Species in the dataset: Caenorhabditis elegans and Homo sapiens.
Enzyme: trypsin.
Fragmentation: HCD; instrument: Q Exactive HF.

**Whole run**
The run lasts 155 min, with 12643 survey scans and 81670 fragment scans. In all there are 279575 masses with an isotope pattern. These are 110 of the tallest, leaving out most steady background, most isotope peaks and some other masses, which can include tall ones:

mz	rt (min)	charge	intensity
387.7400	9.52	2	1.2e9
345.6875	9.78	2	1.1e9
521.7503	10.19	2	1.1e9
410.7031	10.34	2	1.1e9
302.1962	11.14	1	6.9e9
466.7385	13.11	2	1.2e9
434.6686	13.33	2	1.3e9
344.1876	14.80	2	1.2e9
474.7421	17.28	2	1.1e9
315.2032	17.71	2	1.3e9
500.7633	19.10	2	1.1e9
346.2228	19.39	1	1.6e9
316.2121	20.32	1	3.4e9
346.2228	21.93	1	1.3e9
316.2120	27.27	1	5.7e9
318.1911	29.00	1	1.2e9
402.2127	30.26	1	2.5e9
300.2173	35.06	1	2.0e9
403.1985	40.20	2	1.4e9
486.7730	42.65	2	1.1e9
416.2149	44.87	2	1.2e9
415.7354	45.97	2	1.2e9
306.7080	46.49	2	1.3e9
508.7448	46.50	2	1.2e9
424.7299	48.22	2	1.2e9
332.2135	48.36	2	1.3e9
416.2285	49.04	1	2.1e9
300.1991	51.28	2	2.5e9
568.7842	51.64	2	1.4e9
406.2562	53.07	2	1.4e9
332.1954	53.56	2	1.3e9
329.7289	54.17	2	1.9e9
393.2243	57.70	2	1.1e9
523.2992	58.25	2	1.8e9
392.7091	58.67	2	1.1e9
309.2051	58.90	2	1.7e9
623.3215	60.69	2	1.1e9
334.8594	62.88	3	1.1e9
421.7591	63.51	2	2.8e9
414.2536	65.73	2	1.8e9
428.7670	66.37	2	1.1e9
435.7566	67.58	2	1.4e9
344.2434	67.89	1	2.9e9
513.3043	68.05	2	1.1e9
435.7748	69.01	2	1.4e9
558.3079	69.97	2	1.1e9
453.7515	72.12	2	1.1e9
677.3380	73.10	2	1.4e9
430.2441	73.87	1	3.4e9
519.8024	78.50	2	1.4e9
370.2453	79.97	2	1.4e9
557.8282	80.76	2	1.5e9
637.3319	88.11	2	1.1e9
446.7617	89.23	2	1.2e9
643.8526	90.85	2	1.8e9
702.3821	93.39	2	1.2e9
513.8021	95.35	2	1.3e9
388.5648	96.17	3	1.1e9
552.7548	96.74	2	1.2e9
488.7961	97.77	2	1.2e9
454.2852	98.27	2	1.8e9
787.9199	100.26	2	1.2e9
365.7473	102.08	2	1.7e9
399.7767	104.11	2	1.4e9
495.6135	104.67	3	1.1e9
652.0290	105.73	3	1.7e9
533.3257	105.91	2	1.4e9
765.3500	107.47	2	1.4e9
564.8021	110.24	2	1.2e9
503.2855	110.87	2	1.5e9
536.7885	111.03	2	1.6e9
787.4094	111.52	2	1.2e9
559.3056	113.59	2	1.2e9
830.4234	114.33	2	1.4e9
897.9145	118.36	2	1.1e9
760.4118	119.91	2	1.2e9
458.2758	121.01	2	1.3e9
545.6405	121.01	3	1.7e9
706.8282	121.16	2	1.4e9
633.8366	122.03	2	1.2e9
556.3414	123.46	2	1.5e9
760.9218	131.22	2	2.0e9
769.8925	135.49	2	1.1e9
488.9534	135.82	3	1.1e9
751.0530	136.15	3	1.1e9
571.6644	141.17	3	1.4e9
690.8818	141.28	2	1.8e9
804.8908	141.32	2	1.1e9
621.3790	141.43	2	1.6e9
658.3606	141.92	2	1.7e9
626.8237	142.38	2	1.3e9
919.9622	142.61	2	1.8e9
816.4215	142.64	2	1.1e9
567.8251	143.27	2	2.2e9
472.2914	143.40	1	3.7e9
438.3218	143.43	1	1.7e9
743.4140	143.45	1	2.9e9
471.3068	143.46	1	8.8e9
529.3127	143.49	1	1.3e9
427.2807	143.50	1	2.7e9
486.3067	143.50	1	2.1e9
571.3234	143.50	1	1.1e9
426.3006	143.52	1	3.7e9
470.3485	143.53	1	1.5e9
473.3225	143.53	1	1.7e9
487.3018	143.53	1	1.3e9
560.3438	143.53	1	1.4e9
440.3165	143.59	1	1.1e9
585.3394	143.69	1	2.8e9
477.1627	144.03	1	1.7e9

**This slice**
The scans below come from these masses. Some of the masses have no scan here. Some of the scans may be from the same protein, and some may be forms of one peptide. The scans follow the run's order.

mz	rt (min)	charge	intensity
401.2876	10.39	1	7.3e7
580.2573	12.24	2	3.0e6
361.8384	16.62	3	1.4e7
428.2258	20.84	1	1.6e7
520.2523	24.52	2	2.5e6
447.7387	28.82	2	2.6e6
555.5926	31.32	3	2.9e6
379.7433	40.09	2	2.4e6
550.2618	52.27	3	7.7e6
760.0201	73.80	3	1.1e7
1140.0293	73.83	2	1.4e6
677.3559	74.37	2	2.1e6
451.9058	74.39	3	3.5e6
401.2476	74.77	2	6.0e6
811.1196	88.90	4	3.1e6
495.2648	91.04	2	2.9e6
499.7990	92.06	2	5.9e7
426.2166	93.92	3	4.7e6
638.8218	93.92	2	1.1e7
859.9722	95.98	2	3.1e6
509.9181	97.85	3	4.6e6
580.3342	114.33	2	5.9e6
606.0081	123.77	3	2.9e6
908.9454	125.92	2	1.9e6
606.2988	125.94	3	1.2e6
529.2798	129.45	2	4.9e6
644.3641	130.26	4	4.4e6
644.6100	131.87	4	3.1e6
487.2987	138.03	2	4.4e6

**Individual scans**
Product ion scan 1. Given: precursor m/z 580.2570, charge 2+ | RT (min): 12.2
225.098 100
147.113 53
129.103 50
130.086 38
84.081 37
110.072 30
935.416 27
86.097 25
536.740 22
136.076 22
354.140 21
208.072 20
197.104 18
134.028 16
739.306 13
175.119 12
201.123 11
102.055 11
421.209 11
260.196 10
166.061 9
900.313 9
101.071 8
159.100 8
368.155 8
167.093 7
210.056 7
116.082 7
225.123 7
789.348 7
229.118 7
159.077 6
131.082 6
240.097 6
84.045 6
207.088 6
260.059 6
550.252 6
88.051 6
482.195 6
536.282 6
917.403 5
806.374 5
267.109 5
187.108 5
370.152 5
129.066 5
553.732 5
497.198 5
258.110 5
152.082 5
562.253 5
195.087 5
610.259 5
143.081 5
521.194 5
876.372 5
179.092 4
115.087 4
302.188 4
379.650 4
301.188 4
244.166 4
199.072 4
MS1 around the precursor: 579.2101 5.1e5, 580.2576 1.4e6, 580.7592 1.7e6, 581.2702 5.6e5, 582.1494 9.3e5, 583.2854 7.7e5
Top hit: unidentified

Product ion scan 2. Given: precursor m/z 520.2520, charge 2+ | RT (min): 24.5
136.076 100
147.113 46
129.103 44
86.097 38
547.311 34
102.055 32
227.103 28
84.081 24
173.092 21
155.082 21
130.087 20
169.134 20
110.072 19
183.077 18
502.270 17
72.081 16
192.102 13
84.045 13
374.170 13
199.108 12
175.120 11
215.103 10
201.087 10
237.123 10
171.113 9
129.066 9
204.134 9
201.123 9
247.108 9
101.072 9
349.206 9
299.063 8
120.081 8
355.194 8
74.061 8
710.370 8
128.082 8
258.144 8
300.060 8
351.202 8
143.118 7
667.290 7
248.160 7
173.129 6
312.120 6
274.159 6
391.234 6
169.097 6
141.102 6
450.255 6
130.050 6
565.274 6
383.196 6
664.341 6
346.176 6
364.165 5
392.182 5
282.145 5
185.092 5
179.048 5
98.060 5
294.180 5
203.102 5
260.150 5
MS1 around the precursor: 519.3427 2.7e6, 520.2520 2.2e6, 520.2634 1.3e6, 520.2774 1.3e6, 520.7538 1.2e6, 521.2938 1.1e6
Top hit: EAEYPTTTK (prob. 99%)
Protein: ADP-ribosylation factor-related protein 1 (CELE_R186.3, Q22013)
Peak annotations:
immonium T 74.061
immonium E-H2O 84.045
immonium K-NH3 84.081
a1 102.055
y1-H2O 129.103
y1-NH3 130.087
immonium Y 136.076
y1 147.113
a2 173.092
b2-H2O 183.077
b2 201.087
y2 248.160
y5^2 274.159
b3-H2O 312.120
y3 349.206
y4 450.255
y5 547.311
y6 710.370

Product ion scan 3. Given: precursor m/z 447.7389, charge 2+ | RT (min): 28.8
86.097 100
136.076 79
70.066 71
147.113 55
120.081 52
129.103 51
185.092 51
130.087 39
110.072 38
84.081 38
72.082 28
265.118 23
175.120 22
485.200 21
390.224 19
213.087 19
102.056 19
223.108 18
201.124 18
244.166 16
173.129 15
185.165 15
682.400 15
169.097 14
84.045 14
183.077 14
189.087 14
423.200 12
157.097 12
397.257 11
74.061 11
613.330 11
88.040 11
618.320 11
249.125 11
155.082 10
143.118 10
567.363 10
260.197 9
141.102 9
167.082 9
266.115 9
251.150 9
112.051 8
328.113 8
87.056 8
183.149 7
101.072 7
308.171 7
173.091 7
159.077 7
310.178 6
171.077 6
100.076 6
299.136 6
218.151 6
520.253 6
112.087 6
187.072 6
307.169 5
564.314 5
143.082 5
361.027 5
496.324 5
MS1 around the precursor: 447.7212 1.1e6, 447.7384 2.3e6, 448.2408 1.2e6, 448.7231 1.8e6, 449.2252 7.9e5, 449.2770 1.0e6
Top hit: DPDAVHIK (prob. 99%)
Protein: Mitochondrial inner membrane protease subunit 2 (immp-2, Q9N371)
Peak annotations:
immonium P 70.066
immonium V 72.082
immonium K-NH3 84.081
immonium L/I 86.097
a1 88.040
immonium H 110.072
y1-H2O 129.103
y1-NH3 130.087
y1 147.113
internal DA-CO 159.077
a2 185.092
internal DA 187.072
b2 213.087
internal HI 251.150
y2 260.197
internal AVH 308.171
b3 328.113
y7^2 390.224
y3 397.257
internal DAVH 423.200
y4 496.324
internal PDAVH 520.253
y5 567.363

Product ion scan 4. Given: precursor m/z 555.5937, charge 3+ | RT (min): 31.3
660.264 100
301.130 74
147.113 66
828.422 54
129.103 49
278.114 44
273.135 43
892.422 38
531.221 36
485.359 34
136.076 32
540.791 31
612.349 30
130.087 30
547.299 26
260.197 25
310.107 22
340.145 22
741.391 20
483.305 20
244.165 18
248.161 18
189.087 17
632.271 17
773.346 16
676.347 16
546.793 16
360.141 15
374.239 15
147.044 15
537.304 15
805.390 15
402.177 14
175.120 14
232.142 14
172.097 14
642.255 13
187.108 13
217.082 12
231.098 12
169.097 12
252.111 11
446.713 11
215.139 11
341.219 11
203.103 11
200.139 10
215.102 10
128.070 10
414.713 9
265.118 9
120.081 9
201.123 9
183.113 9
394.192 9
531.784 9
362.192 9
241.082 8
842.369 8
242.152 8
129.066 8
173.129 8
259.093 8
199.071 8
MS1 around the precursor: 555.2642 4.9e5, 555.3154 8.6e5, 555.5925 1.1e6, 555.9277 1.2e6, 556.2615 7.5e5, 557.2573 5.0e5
Top hit: HYTEEISEEM[+15.9949]RPK (prob. 99%)
Protein: 39S ribosomal protein L30, mitochondrial (mrpl-30, Q9UA63)
Peak annotations:
y1-H2O 129.103
y1-NH3 130.087
immonium Y 136.076
y1 147.113
internal IS-CO 173.129
internal IS-H2O 183.113
internal SE-CO 189.087
internal SE-H2O 199.071
internal IS 201.123
internal TE-CO 203.103
internal SE 217.082
internal TE 231.098
internal EE-H2O 241.082
y2 244.165
internal EE 259.093
internal YT 265.118
a2 273.135
b2 301.130
internal TEE 360.141
y6-H2O^2 394.192
b3 402.177
y7-CH4SO^2 414.713
y7^2 446.713
y4-CH4SO 483.305
b4 531.221
y4 547.299
y5-CH4SO 612.349
a5 632.271
b5-H2O 642.255
b5 660.264
y5 676.347
y6-CH4SO 741.391
b6 773.346
y6 805.390
y7-CH4SO 828.422
b7-H2O 842.369
y7 892.422

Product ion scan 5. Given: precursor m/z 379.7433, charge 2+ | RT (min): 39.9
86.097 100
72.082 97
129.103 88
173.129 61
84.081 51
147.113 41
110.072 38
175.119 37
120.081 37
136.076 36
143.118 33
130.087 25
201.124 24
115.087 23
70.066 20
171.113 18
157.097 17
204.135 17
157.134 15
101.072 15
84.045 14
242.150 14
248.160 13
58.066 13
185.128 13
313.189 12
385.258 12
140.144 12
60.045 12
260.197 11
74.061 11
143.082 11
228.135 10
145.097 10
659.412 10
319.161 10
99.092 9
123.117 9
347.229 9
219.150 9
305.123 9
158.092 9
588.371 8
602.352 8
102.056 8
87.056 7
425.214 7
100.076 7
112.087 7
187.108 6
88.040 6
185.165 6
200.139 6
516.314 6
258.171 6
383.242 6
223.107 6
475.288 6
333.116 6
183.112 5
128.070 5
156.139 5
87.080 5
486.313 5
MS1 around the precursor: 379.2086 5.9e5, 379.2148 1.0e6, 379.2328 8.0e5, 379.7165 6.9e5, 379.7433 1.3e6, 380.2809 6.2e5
Top hit: VAIQVTK (prob. 99%)
Protein: Pumilio domain-containing protein 12 (puf-12, Q09622)
Peak annotations:
immonium V 72.082
immonium T 74.061
immonium Q-NH3 84.045
immonium K-NH3 84.081
immonium L/I 86.097
immonium Q 101.072
y1-H2O 129.103
y1-NH3 130.087
a2 143.118
y1 147.113
b2 171.113
y2 248.160
internal AIQ 313.189
y3 347.229
y4 475.288
y5 588.371
y6 659.412

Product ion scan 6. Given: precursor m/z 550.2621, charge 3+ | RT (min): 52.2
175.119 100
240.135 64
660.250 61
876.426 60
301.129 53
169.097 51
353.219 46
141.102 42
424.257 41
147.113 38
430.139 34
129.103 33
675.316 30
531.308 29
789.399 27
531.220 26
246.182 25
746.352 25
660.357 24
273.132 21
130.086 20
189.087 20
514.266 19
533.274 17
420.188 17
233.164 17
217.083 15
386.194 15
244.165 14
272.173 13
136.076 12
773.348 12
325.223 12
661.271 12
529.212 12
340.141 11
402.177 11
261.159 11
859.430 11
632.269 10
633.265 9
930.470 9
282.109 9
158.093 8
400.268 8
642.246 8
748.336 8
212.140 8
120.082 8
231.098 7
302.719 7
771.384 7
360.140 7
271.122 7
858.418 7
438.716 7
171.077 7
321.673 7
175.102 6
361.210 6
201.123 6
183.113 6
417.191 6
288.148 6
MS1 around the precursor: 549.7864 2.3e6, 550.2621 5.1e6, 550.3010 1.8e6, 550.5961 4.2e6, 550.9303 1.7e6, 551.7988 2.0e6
Against scan 4, this peptide measures about 15.99 Da lighter. Recurring here: that scan's b2, b3, b4, b6, y1 and y2. Shifted by that mass, divided by the ion's charge: that scan's y4 to 531.308, y5 to 660.357, y6 to 789.399, y7 to 876.426, y7^2 to 438.716.
Top hit: HYTEEISEEMRPK (prob. 99%)
Protein: 39S ribosomal protein L30, mitochondrial (mrpl-30, Q9UA63)
Peak annotations:
y1-H2O 129.103
y1-NH3 130.086
immonium Y 136.076
y1 147.113
y2 244.165
a2 273.132
b2 301.129
y5-H2O^2 321.673
internal TEE 360.140
y6-H2O^2 386.194
y3 400.268
b3 402.177
internal EMR 417.191
y7^2 438.716
b4 531.220
y4 531.308
y5 660.357
y6-H2O 771.384
b6 773.348
y6 789.399
y7-H2O 858.418
y7 876.426

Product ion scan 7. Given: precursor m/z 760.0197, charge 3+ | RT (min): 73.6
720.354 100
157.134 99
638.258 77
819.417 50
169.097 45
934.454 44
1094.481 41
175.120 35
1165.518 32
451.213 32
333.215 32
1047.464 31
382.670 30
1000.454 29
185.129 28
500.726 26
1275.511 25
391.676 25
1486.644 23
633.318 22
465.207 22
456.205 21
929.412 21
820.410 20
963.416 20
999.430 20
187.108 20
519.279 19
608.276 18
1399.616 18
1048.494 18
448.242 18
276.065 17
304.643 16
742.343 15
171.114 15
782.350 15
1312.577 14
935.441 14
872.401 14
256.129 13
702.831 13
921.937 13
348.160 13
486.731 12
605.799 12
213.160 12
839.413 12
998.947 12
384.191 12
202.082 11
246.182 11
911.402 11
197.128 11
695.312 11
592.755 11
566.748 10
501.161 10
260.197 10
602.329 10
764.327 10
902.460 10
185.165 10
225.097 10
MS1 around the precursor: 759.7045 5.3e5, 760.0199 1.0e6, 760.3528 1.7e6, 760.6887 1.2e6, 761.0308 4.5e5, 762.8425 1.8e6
Top hit: ALPASQSHSSFAC[+57.0215]DVSNADSVK (prob. 99%)
Protein: (3R)-3-hydroxyacyl-CoA dehydrogenase (dhs-25, Q19246)
Peak annotations:
a2 157.134
internal PA 169.097
b2 185.129
internal VS 187.108
internal SN 202.082
internal SH 225.097
y2 246.182
internal PAS 256.129
internal C[+57.0215]D 276.065
y3 333.215
internal PASQ 384.191
y4 448.242
y5 519.279
internal PASQSH 608.276
y6 633.318
y7 720.354
y8 819.417
y17-NH3^2 911.402
y9 934.454
y18^2 963.416
y19^2 998.947
y20^2 1047.464
y10 1094.481
y11 1165.518
y12 1312.577
y13 1399.616
y14 1486.644

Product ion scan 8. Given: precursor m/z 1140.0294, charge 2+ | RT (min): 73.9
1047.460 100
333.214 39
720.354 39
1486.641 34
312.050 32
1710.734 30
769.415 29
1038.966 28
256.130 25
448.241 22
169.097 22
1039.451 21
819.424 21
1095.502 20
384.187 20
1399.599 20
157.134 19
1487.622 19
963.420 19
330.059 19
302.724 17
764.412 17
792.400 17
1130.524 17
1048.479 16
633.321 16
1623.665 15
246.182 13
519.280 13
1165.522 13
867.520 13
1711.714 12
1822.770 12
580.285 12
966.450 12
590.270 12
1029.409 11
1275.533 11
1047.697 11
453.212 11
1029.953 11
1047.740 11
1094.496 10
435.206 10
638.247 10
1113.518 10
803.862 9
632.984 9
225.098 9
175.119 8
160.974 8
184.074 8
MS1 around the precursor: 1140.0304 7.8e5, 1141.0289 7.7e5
Top hit: ALPASQSHSSFAC[+57.0215]DVSNADSVK picked at isotope +1 (prob. 99%)
Protein: (3R)-3-hydroxyacyl-CoA dehydrogenase (dhs-25, Q19246)
Peak annotations:
a2 157.134
internal PA 169.097
internal SH 225.098
y2 246.182
internal PAS 256.130
y3 333.214
internal PASQ 384.187
y4 448.241
y5 519.280
y6 633.321
y7 720.354
b8 792.400
y8 819.424
y18^2 963.420
b10 966.450
y20-NH3^2 1038.966
y20^2 1047.460
y10 1094.496
b11-H2O 1095.502
b11 1113.518
precursor-H2O^2 1130.524
y11 1165.522
y13 1399.599
y14 1486.641
y16 1710.734

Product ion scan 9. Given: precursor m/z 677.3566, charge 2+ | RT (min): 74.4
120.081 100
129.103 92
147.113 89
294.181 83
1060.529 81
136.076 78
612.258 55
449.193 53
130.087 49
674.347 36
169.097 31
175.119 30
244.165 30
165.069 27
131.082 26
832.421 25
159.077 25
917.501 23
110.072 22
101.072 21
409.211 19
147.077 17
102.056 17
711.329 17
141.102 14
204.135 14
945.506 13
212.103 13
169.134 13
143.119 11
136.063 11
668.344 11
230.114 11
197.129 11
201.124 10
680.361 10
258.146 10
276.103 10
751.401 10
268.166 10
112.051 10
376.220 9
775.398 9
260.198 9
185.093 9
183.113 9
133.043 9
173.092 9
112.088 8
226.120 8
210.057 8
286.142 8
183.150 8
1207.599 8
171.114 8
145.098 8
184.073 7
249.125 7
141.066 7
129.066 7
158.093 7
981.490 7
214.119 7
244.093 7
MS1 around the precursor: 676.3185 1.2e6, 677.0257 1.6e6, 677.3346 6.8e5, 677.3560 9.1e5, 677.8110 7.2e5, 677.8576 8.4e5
Top hit: RSTLTDTGIDFK (prob. 99%)
Protein: ADP-ribosylation factor-related protein 1 (CELE_R186.3, Q22013)
Peak annotations:
immonium R-NH3 112.088
immonium F 120.081
y1-H2O 129.103
y1-NH3 130.087
y1 147.113
internal GID 286.142
y2 294.181
y3 409.211
precursor-H2O^2 668.344
b6 674.347
y6 680.361
b7 775.398
b8 832.421
a9 917.501
b9 945.506
b10 1060.529
b11 1207.599

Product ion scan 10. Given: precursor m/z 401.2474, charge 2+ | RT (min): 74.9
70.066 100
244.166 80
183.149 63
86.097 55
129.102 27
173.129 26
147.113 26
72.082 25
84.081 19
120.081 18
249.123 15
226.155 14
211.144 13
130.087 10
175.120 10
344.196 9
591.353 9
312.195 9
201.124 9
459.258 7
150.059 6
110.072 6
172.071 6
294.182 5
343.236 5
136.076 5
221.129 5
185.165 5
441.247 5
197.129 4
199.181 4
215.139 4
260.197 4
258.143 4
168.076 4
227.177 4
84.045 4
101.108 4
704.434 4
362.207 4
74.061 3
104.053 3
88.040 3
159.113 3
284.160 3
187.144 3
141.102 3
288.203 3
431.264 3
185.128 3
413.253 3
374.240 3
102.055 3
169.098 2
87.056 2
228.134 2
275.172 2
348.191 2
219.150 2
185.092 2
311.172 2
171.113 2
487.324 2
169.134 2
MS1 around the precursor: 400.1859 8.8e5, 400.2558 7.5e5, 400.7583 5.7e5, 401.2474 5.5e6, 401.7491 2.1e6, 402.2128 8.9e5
Top hit: PITFVPK (prob. 99%)
Protein: Suppressor of PAr-Two defect (spat-2, A0A8S4Q9K5)
Peak annotations:
immonium P 70.066
immonium V 72.082
immonium T 74.061
immonium K-NH3 84.081
immonium L/I 86.097
immonium K 101.108
immonium F 120.081
y1-H2O 129.102
y1-NH3 130.087
y1 147.113
internal VP-CO 169.134
a2 183.149
internal IT-CO 187.144
internal VP 197.129
b2 211.144
internal IT 215.139
internal TF-CO 221.129
y2-H2O 226.155
y2 244.166
internal TF 249.123
b3-H2O 294.182
b3 312.195
y3 343.236
internal FVP 344.196
internal TFV 348.191
internal ITF 362.207
a4 431.264
b4-H2O 441.247
b4 459.258
y5 591.353
y6 704.434

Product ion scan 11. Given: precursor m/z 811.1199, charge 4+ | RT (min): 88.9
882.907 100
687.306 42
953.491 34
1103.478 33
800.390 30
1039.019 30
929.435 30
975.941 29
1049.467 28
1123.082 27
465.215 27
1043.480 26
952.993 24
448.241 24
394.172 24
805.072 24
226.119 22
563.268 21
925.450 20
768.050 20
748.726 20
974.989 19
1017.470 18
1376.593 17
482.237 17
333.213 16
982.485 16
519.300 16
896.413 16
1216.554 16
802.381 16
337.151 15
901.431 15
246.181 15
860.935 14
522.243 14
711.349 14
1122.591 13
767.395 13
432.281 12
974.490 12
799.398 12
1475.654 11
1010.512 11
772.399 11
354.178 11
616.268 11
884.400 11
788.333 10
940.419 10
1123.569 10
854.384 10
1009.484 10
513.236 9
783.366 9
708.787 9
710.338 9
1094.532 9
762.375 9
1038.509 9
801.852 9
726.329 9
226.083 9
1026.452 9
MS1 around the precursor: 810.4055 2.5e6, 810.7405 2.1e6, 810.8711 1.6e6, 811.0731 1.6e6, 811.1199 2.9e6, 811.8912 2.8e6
Top hit: QSRDEAIENVM[+15.9949]ADPNNYRDDDDVETLAK picked at isotope +2 (prob. 90%)
Protein: Suppressor of PAr-Two defect (spat-2, A0A8S4Q9K5)
Peak annotations:
y4 432.281
b8^2 465.215
b9-H2O^2 513.236
b9^2 522.243
b10-NH3^2 563.268
b5 616.268
b6 687.306
a7 772.399
b7-NH3 783.366
b7 800.390
y15^2 882.907
b8 929.435
y16^2 940.419
y17^2 975.941
b9-NH3 1026.452
b9 1043.480
y18^2 1049.467
y10-NH3 1103.478
b13 1475.654

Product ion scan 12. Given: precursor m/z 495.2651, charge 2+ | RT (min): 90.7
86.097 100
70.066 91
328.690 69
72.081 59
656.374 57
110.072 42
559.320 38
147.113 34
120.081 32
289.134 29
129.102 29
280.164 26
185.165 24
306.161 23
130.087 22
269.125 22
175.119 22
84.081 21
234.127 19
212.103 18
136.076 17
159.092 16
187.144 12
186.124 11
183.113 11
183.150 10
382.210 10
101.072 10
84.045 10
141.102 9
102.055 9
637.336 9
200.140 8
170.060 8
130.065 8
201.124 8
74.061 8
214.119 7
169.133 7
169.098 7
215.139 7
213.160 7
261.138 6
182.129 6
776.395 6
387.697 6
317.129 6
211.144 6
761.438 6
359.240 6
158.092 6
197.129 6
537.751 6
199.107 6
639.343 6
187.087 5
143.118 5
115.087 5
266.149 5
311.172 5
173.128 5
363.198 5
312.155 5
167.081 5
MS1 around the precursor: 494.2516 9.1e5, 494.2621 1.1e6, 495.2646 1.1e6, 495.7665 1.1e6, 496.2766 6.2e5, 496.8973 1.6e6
Top hit: WFPPVTSR (prob. 95%)
Protein: Rhomboid domain-containing protein (C09G9.1, Q17871)
Peak annotations:
immonium P 70.066
immonium V 72.081
immonium T 74.061
immonium F 120.081
y1-NH3 158.092
immonium W 159.092
internal PV-CO 169.133
internal VT-CO 173.128
y1 175.119
internal VT-H2O 183.113
internal PV 197.129
internal VT 201.124
y5^2 280.164
a2 306.161
y6^2 328.690
y3 363.198
y5 559.320
y6-NH3 639.343
y6 656.374

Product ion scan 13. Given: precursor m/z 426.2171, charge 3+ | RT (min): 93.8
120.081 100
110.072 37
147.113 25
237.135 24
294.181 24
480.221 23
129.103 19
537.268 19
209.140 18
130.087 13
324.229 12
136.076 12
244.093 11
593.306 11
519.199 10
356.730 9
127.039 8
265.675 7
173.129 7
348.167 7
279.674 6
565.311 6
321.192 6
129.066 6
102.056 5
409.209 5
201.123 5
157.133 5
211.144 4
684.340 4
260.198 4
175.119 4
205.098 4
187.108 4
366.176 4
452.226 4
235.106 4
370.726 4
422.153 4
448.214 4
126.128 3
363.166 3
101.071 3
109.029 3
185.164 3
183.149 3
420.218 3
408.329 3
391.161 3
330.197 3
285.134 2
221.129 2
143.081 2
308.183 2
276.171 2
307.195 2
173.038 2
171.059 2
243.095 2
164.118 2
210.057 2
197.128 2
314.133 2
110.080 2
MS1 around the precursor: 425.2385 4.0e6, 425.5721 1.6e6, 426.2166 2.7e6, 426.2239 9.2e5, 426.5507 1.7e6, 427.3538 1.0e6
Top hit: HVENLFGADFK (prob. 99%)
Protein: 39S ribosomal protein L30, mitochondrial (mrpl-30, Q9UA63)
Peak annotations:
internal GA-CO 101.071
immonium E 102.056
immonium H 110.072
immonium F 120.081
internal GA 129.066
y1-H2O 129.103
y1-NH3 130.087
y1 147.113
internal FG 205.098
a2 209.140
b2 237.135
internal EN 244.093
y2-H2O 276.171
y2 294.181
b3-H2O 348.167
b3 366.176
internal FGAD 391.161
y3 409.209
a4 452.226
b4 480.221
y5 537.268
a5 565.311
b5 593.306
y6 684.340

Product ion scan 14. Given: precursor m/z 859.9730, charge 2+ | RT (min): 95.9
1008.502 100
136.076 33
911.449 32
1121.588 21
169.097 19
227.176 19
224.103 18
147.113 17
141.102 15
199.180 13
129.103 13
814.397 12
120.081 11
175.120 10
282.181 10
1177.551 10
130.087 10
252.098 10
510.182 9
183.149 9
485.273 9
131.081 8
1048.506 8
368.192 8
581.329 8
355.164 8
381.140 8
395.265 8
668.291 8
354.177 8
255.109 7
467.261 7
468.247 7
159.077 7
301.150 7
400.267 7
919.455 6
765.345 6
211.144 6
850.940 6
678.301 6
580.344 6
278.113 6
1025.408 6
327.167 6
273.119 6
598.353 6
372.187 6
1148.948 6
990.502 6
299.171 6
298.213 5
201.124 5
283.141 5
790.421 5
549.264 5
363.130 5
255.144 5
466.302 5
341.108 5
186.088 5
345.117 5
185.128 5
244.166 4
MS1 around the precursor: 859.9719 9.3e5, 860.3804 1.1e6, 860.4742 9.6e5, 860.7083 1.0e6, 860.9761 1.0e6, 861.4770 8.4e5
Top hit: ILANSVLPPPQEESPK (prob. 99%)
Protein: Suppressor of PAr-Two defect (spat-2, A0A8S4Q9K5)
Peak annotations:
y1-H2O 129.103
y1-NH3 130.087
y1 147.113
a2 199.180
b2 227.176
y2 244.166
internal ANS-H2O 255.109
internal ANS 273.119
internal NSV-H2O 283.141
b3 298.213
internal LAN 299.171
internal NSV 301.150
internal PQE 355.164
internal ANSV 372.187
b6-H2O 580.344
b6-NH3 581.329
b6 598.353
internal PPQEES 668.291
y7 814.397
y8 911.449
y9 1008.502
y10 1121.588

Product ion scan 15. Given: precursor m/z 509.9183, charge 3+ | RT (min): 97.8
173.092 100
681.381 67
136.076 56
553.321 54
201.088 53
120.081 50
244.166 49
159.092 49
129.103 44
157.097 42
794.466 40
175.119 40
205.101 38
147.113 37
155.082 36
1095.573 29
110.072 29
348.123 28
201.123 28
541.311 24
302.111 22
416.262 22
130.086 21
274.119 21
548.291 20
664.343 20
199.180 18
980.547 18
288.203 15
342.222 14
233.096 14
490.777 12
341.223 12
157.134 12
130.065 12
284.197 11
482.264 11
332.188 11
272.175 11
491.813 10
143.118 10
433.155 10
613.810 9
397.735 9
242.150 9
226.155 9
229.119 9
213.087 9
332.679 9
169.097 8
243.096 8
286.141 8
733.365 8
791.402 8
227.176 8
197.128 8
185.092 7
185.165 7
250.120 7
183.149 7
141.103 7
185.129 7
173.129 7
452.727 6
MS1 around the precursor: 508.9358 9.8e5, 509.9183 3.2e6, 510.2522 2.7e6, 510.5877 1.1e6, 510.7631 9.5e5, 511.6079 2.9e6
Top hit: AETMDWIQHQIR (prob. 99%)
Protein: Not3 domain-containing protein (ntl-3, G5EFX8)
Peak annotations:
immonium H 110.072
immonium W 159.092
a2 173.092
y1 175.119
b2 201.088
internal TM-CO 205.101
internal TM 233.096
internal IQ 242.150
y2 288.203
y5-NH3^2 332.679
internal TMD 348.123
y6^2 397.735
y3 416.262
internal MDW 433.155
y7-NH3^2 482.264
y7^2 490.777
y8^2 548.291
y4 553.321
y9^2 613.810
y5 681.381
y6 794.466
y7 980.547
y8 1095.573

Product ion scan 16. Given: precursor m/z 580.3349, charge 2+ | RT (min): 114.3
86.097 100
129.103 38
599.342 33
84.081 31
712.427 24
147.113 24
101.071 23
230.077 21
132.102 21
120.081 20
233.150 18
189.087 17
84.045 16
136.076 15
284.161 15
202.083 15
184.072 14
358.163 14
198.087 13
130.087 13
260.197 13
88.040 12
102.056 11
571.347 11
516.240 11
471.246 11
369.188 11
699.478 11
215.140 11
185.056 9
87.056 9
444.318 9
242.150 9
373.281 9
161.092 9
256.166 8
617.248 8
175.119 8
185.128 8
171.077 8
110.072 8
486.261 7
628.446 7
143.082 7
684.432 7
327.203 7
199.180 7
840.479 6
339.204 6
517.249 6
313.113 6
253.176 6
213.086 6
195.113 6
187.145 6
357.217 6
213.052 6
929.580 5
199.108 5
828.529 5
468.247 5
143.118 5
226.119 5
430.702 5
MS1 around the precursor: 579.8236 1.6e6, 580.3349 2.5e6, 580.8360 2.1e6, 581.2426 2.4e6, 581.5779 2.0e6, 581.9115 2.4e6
Top hit: KLDEIIQSTL (prob. 99%)
Protein: Alpha-1,3/1,6-mannosyltransferase ALG2 (algn-2, Q19265)
Peak annotations:
immonium E-H2O 84.045
immonium K-NH3 84.081
immonium L/I 86.097
immonium D 88.040
immonium Q 101.071
immonium E 102.056
y1 132.102
y2-H2O 215.140
y2 233.150
b3-H2O 339.204
b3 357.217
internal LDE 358.163
b4-H2O 468.247
internal LDEI 471.246
b4 486.261
a5 571.347
b5 599.342
a6 684.432
b6 712.427
b7 840.479

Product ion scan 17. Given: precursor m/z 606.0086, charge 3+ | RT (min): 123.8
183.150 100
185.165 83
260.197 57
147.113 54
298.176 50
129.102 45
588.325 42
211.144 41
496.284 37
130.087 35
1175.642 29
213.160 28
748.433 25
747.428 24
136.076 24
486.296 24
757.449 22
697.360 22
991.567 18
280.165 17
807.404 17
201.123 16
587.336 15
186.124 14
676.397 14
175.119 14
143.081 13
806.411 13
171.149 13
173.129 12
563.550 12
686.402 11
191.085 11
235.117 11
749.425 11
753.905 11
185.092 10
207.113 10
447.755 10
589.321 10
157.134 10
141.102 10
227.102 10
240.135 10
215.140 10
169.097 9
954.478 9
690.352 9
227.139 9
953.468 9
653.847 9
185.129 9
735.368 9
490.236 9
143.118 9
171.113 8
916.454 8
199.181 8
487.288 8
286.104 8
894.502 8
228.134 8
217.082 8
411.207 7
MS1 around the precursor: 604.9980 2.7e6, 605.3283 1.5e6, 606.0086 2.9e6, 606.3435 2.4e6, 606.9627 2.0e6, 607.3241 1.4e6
Top hit: IVPLSMPSPHAVTPELK (prob. 99%)
Protein: Not3 domain-containing protein (ntl-3, G5EFX8)
Peak annotations:
y1-H2O 129.102
y1-NH3 130.087
internal AV-CO 143.118
y1 147.113
internal AV 171.113
internal LS-CO 173.129
internal PL-CO 183.150
internal PS 185.092
a2 185.165
internal LS 201.123
internal PL 211.144
b2 213.160
internal PE 227.102
internal PH 235.117
y2 260.197
internal PLS-H2O 280.165
internal PLS 298.176
y8^2 447.755
y4 486.296
y9^2 496.284
y5 587.336
y11^2 588.325
y12^2 653.847
y6 686.402
y13^2 697.360
y14^2 753.905
y7 757.449
y8 894.502
y9 991.567
y11 1175.642

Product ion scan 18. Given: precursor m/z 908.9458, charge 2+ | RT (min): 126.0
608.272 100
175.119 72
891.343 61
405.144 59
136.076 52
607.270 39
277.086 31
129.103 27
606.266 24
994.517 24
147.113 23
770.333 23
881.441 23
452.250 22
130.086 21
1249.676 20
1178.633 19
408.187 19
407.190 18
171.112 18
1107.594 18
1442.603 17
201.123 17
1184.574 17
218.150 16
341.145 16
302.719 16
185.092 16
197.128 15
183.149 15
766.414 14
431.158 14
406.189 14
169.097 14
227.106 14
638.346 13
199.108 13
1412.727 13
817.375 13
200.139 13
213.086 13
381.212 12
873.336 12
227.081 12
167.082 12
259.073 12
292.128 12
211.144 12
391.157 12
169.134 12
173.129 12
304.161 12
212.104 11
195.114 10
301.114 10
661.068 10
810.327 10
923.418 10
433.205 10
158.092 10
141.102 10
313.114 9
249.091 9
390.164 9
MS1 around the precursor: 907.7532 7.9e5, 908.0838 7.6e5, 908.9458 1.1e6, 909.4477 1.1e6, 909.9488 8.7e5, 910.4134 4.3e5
Top hit: M[+15.9949]EQYAALIDQSVAYAK (prob. 99%)
Protein: Transaldolase (tald-1, Q966C7)
Peak annotations:
y1-H2O 129.103
y1-NH3 130.086
immonium Y 136.076
y1 147.113
y2-H2O 200.139
y2-NH3 201.123
b2-CH4SO 213.086
y2 218.150
a2 249.091
b2-H2O 259.073
b2 277.086
b3-CH4SO 341.145
y3 381.212
b3 405.144
y4 452.250
y6 638.346
y7 766.414
y8 881.441
y9 994.517
y10 1107.594
y11 1178.633
y12 1249.676
y13 1412.727

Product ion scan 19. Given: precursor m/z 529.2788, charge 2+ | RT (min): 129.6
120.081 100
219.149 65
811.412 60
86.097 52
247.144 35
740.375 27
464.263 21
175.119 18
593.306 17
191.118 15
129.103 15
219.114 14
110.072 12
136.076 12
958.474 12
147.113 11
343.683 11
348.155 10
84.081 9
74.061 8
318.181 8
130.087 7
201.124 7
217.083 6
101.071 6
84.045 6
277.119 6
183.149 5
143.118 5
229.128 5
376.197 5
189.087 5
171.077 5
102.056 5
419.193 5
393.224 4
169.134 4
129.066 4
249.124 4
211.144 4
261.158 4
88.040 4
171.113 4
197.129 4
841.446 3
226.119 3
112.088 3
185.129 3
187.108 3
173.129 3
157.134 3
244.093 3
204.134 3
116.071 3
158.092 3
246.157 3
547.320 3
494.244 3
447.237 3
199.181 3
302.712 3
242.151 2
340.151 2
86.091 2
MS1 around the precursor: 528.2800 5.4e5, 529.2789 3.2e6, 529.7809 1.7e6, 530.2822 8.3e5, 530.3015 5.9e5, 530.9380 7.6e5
Top hit: VFAFEAFAR (prob. 99%)
Protein: Alpha-1,3/1,6-mannosyltransferase ALG2 (algn-2, Q19265)
Peak annotations:
immonium E-H2O 84.045
immonium E 102.056
immonium R-NH3 112.088
immonium F 120.081
y1-NH3 158.092
y1 175.119
internal FA-CO 191.118
internal FA 219.114
a2 219.149
y2-NH3 229.128
y2 246.157
b2 247.144
internal FE-CO 249.124
internal FE 277.119
b3 318.181
internal AFE 348.155
y3-NH3 376.197
y3 393.224
internal AFEA 419.193
b4-H2O 447.237
y4 464.263
y5 593.306
y6 740.375
y7 811.412
y8 958.474

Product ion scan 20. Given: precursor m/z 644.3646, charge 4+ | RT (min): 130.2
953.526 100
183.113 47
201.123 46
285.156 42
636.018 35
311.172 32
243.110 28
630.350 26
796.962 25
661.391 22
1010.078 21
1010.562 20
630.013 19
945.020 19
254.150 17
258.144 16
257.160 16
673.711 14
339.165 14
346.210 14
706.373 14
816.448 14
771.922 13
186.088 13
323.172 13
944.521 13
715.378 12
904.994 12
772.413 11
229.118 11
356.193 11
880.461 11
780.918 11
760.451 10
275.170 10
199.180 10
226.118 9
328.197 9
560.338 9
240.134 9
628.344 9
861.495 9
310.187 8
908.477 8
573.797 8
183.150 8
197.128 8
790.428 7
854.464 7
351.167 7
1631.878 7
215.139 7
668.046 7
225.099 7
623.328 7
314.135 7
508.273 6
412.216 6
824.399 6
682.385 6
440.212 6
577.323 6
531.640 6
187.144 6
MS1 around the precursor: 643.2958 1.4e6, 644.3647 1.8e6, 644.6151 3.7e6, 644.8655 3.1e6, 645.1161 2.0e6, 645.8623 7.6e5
Top hit: VTANGLLPTDLRVPEHTVTTLAQK (prob. 99%)
Protein: Protein phosphatase ppm-1.A (ppm-1.A, Q19775)
Peak annotations:
b2-H2O 183.113
internal AN 186.088
internal TL-CO 187.144
internal VP 197.128
b2 201.123
internal TL 215.139
internal DL 229.118
internal ANG 243.110
b3-H2O 254.150
y2-H2O 257.160
y2-NH3 258.144
y2 275.170
internal NGL 285.156
internal PTD 314.135
y3-H2O 328.197
y3 346.210
internal ANGL 356.193
y14^3 531.640
y5 560.338
y17^3 636.018
y6 661.391
y18^3 673.711
internal PTDLRV 682.385
y7 760.451
y14^2 796.962
y15^2 854.464
y8 861.495
y16^2 904.994
y17-H2O^2 944.521
y17-NH3^2 945.020
y17^2 953.526
y18^2 1010.078

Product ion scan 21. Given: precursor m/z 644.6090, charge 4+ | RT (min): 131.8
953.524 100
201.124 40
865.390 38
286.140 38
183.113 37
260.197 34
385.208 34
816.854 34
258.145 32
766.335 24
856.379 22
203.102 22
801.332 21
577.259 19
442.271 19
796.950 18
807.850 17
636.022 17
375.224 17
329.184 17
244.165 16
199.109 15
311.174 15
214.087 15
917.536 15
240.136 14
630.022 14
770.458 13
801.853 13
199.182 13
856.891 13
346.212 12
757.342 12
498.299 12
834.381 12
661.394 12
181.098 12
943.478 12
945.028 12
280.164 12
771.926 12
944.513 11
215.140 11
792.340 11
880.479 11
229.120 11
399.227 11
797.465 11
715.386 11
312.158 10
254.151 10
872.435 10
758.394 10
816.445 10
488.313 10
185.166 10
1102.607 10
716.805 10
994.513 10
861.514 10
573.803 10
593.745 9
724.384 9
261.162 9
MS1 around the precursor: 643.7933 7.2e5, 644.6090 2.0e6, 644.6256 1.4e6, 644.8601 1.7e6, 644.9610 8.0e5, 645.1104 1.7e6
Top hit: VTAN[+0.9840]GLLPTDLRVPEHTVTTLAQK (prob. 40%)
Protein: Protein phosphatase ppm-1.A (ppm-1.A, Q19775), if the peptide is right
Peak annotations:
b2-H2O 183.113
b2 201.124
a3 244.165
b3-H2O 254.151
y2-NH3 258.145
internal N[+0.9840]GL 286.140
y3-NH3 329.184
y3 346.212
internal N[+0.9840]GLL 399.227
y4-NH3 442.271
y17^3 636.022
y6 661.394
y14^2 796.950
y8 861.514
y17-H2O^2 944.513
y17-NH3^2 945.028
y17^2 953.524

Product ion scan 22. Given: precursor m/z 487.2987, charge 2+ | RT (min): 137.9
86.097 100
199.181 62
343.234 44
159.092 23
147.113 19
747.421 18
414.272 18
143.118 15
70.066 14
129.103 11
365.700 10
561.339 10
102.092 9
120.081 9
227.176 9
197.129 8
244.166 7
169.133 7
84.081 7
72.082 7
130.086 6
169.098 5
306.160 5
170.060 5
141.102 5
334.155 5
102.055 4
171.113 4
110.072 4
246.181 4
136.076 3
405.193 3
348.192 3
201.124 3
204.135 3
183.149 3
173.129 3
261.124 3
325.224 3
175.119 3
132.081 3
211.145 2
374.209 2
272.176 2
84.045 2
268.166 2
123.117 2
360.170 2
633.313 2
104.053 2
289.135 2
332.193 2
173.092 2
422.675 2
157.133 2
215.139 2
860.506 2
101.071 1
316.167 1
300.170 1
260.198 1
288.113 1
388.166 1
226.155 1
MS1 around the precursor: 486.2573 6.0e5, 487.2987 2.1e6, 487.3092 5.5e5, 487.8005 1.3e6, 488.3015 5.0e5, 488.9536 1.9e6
Top hit: LIWFAPVK (prob. 99%)
Protein: Pumilio domain-containing protein 12 (puf-12, Q09622)
Peak annotations:
immonium P 70.066
immonium V 72.082
immonium K-NH3 84.081
immonium L/I 86.097
immonium F 120.081
y1-H2O 129.103
y1-NH3 130.086
internal AP-CO 141.102
y1 147.113
immonium W 159.092
internal AP 169.098
internal PV-CO 169.133
internal PV 197.129
a2 199.181
b2 227.176
y2 246.181
internal APV 268.166
internal IW-CO 272.176
internal IW 300.170
internal WF-CO 306.160
internal FAP 316.167
y3-H2O 325.224
internal WF 334.155
y3 343.234
y6-NH3^2 365.700
y6^2 374.209
internal WFA 405.193
y4 414.272
y5 561.339
y6 747.421
y7 860.506

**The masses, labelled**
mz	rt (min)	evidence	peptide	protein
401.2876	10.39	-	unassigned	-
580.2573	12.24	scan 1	unassigned	-
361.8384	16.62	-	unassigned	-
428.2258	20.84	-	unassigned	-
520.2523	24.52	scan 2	EAEYPTTTK	ADP-ribosylation factor-related protein 1 (Q22013)
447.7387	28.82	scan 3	DPDAVHIK	immp-2
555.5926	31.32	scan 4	HYTEEISEEM[+15.9949]RPK	mrpl-30
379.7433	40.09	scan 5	VAIQVTK	puf-12
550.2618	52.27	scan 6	HYTEEISEEMRPK	mrpl-30
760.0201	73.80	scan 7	ALPASQSHSSFAC[+57.0215]DVSNADSVK	dhs-25
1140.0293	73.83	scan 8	ALPASQSHSSFAC[+57.0215]DVSNADSVK picked at isotope +1	dhs-25
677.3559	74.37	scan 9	RSTLTDTGIDFK	ADP-ribosylation factor-related protein 1 (Q22013)
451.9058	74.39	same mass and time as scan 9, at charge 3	RSTLTDTGIDFK	ADP-ribosylation factor-related protein 1 (Q22013)
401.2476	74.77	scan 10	PITFVPK	spat-2
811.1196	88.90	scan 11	QSRDEAIENVM[+15.9949]ADPNNYRDDDDVETLAK picked at isotope +2	spat-2
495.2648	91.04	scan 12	WFPPVTSR	C09G9.1
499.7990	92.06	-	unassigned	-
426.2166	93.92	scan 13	HVENLFGADFK	mrpl-30
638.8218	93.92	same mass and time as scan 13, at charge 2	HVENLFGADFK	mrpl-30
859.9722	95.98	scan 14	ILANSVLPPPQEESPK	spat-2
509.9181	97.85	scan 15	AETMDWIQHQIR	ntl-3
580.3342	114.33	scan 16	KLDEIIQSTL	algn-2
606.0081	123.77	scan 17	IVPLSMPSPHAVTPELK	ntl-3
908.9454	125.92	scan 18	M[+15.9949]EQYAALIDQSVAYAK	tald-1
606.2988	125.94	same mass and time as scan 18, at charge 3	M[+15.9949]EQYAALIDQSVAYAK	tald-1
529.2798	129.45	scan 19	VFAFEAFAR	algn-2
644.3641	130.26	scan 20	VTANGLLPTDLRVPEHTVTTLAQK	ppm-1.A
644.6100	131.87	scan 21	VTAN[+0.9840]GLLPTDLRVPEHTVTTLAQK (only a guess)	ppm-1.A, if the peptide is right
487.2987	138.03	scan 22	LIWFAPVK	puf-12

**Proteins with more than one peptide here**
- Scans 2 and 9: 2 peptides of ADP-ribosylation factor-related protein 1 (CELE_R186.3, Q22013). These scans cover residues 62-70 and 197-208 of its 240 residues.
- Scans 4, 6 and 13: 2 peptides of 39S ribosomal protein L30, mitochondrial (mrpl-30, Q9UA63). These scans cover residues 42-54 and 78-88 of its 197 residues.
- Scans 5 and 22: 2 peptides of Pumilio domain-containing protein 12 (puf-12, Q09622). These scans cover residues 209-215 and 482-489 of its 766 residues.
- Scans 10, 11 and 14: 3 peptides of Suppressor of PAr-Two defect (spat-2, A0A8S4Q9K5). These scans cover residues 417-432, 604-631 and 936-942 of its 944 residues.
- Scans 15 and 17: 2 peptides of Not3 domain-containing protein (ntl-3, G5EFX8). These scans cover residues 122-133 and 303-319 of its 701 residues.
- Scans 16 and 19: 2 peptides of Alpha-1,3/1,6-mannosyltransferase ALG2 (algn-2, Q19265). These scans cover residues 382-400 of its 400 residues.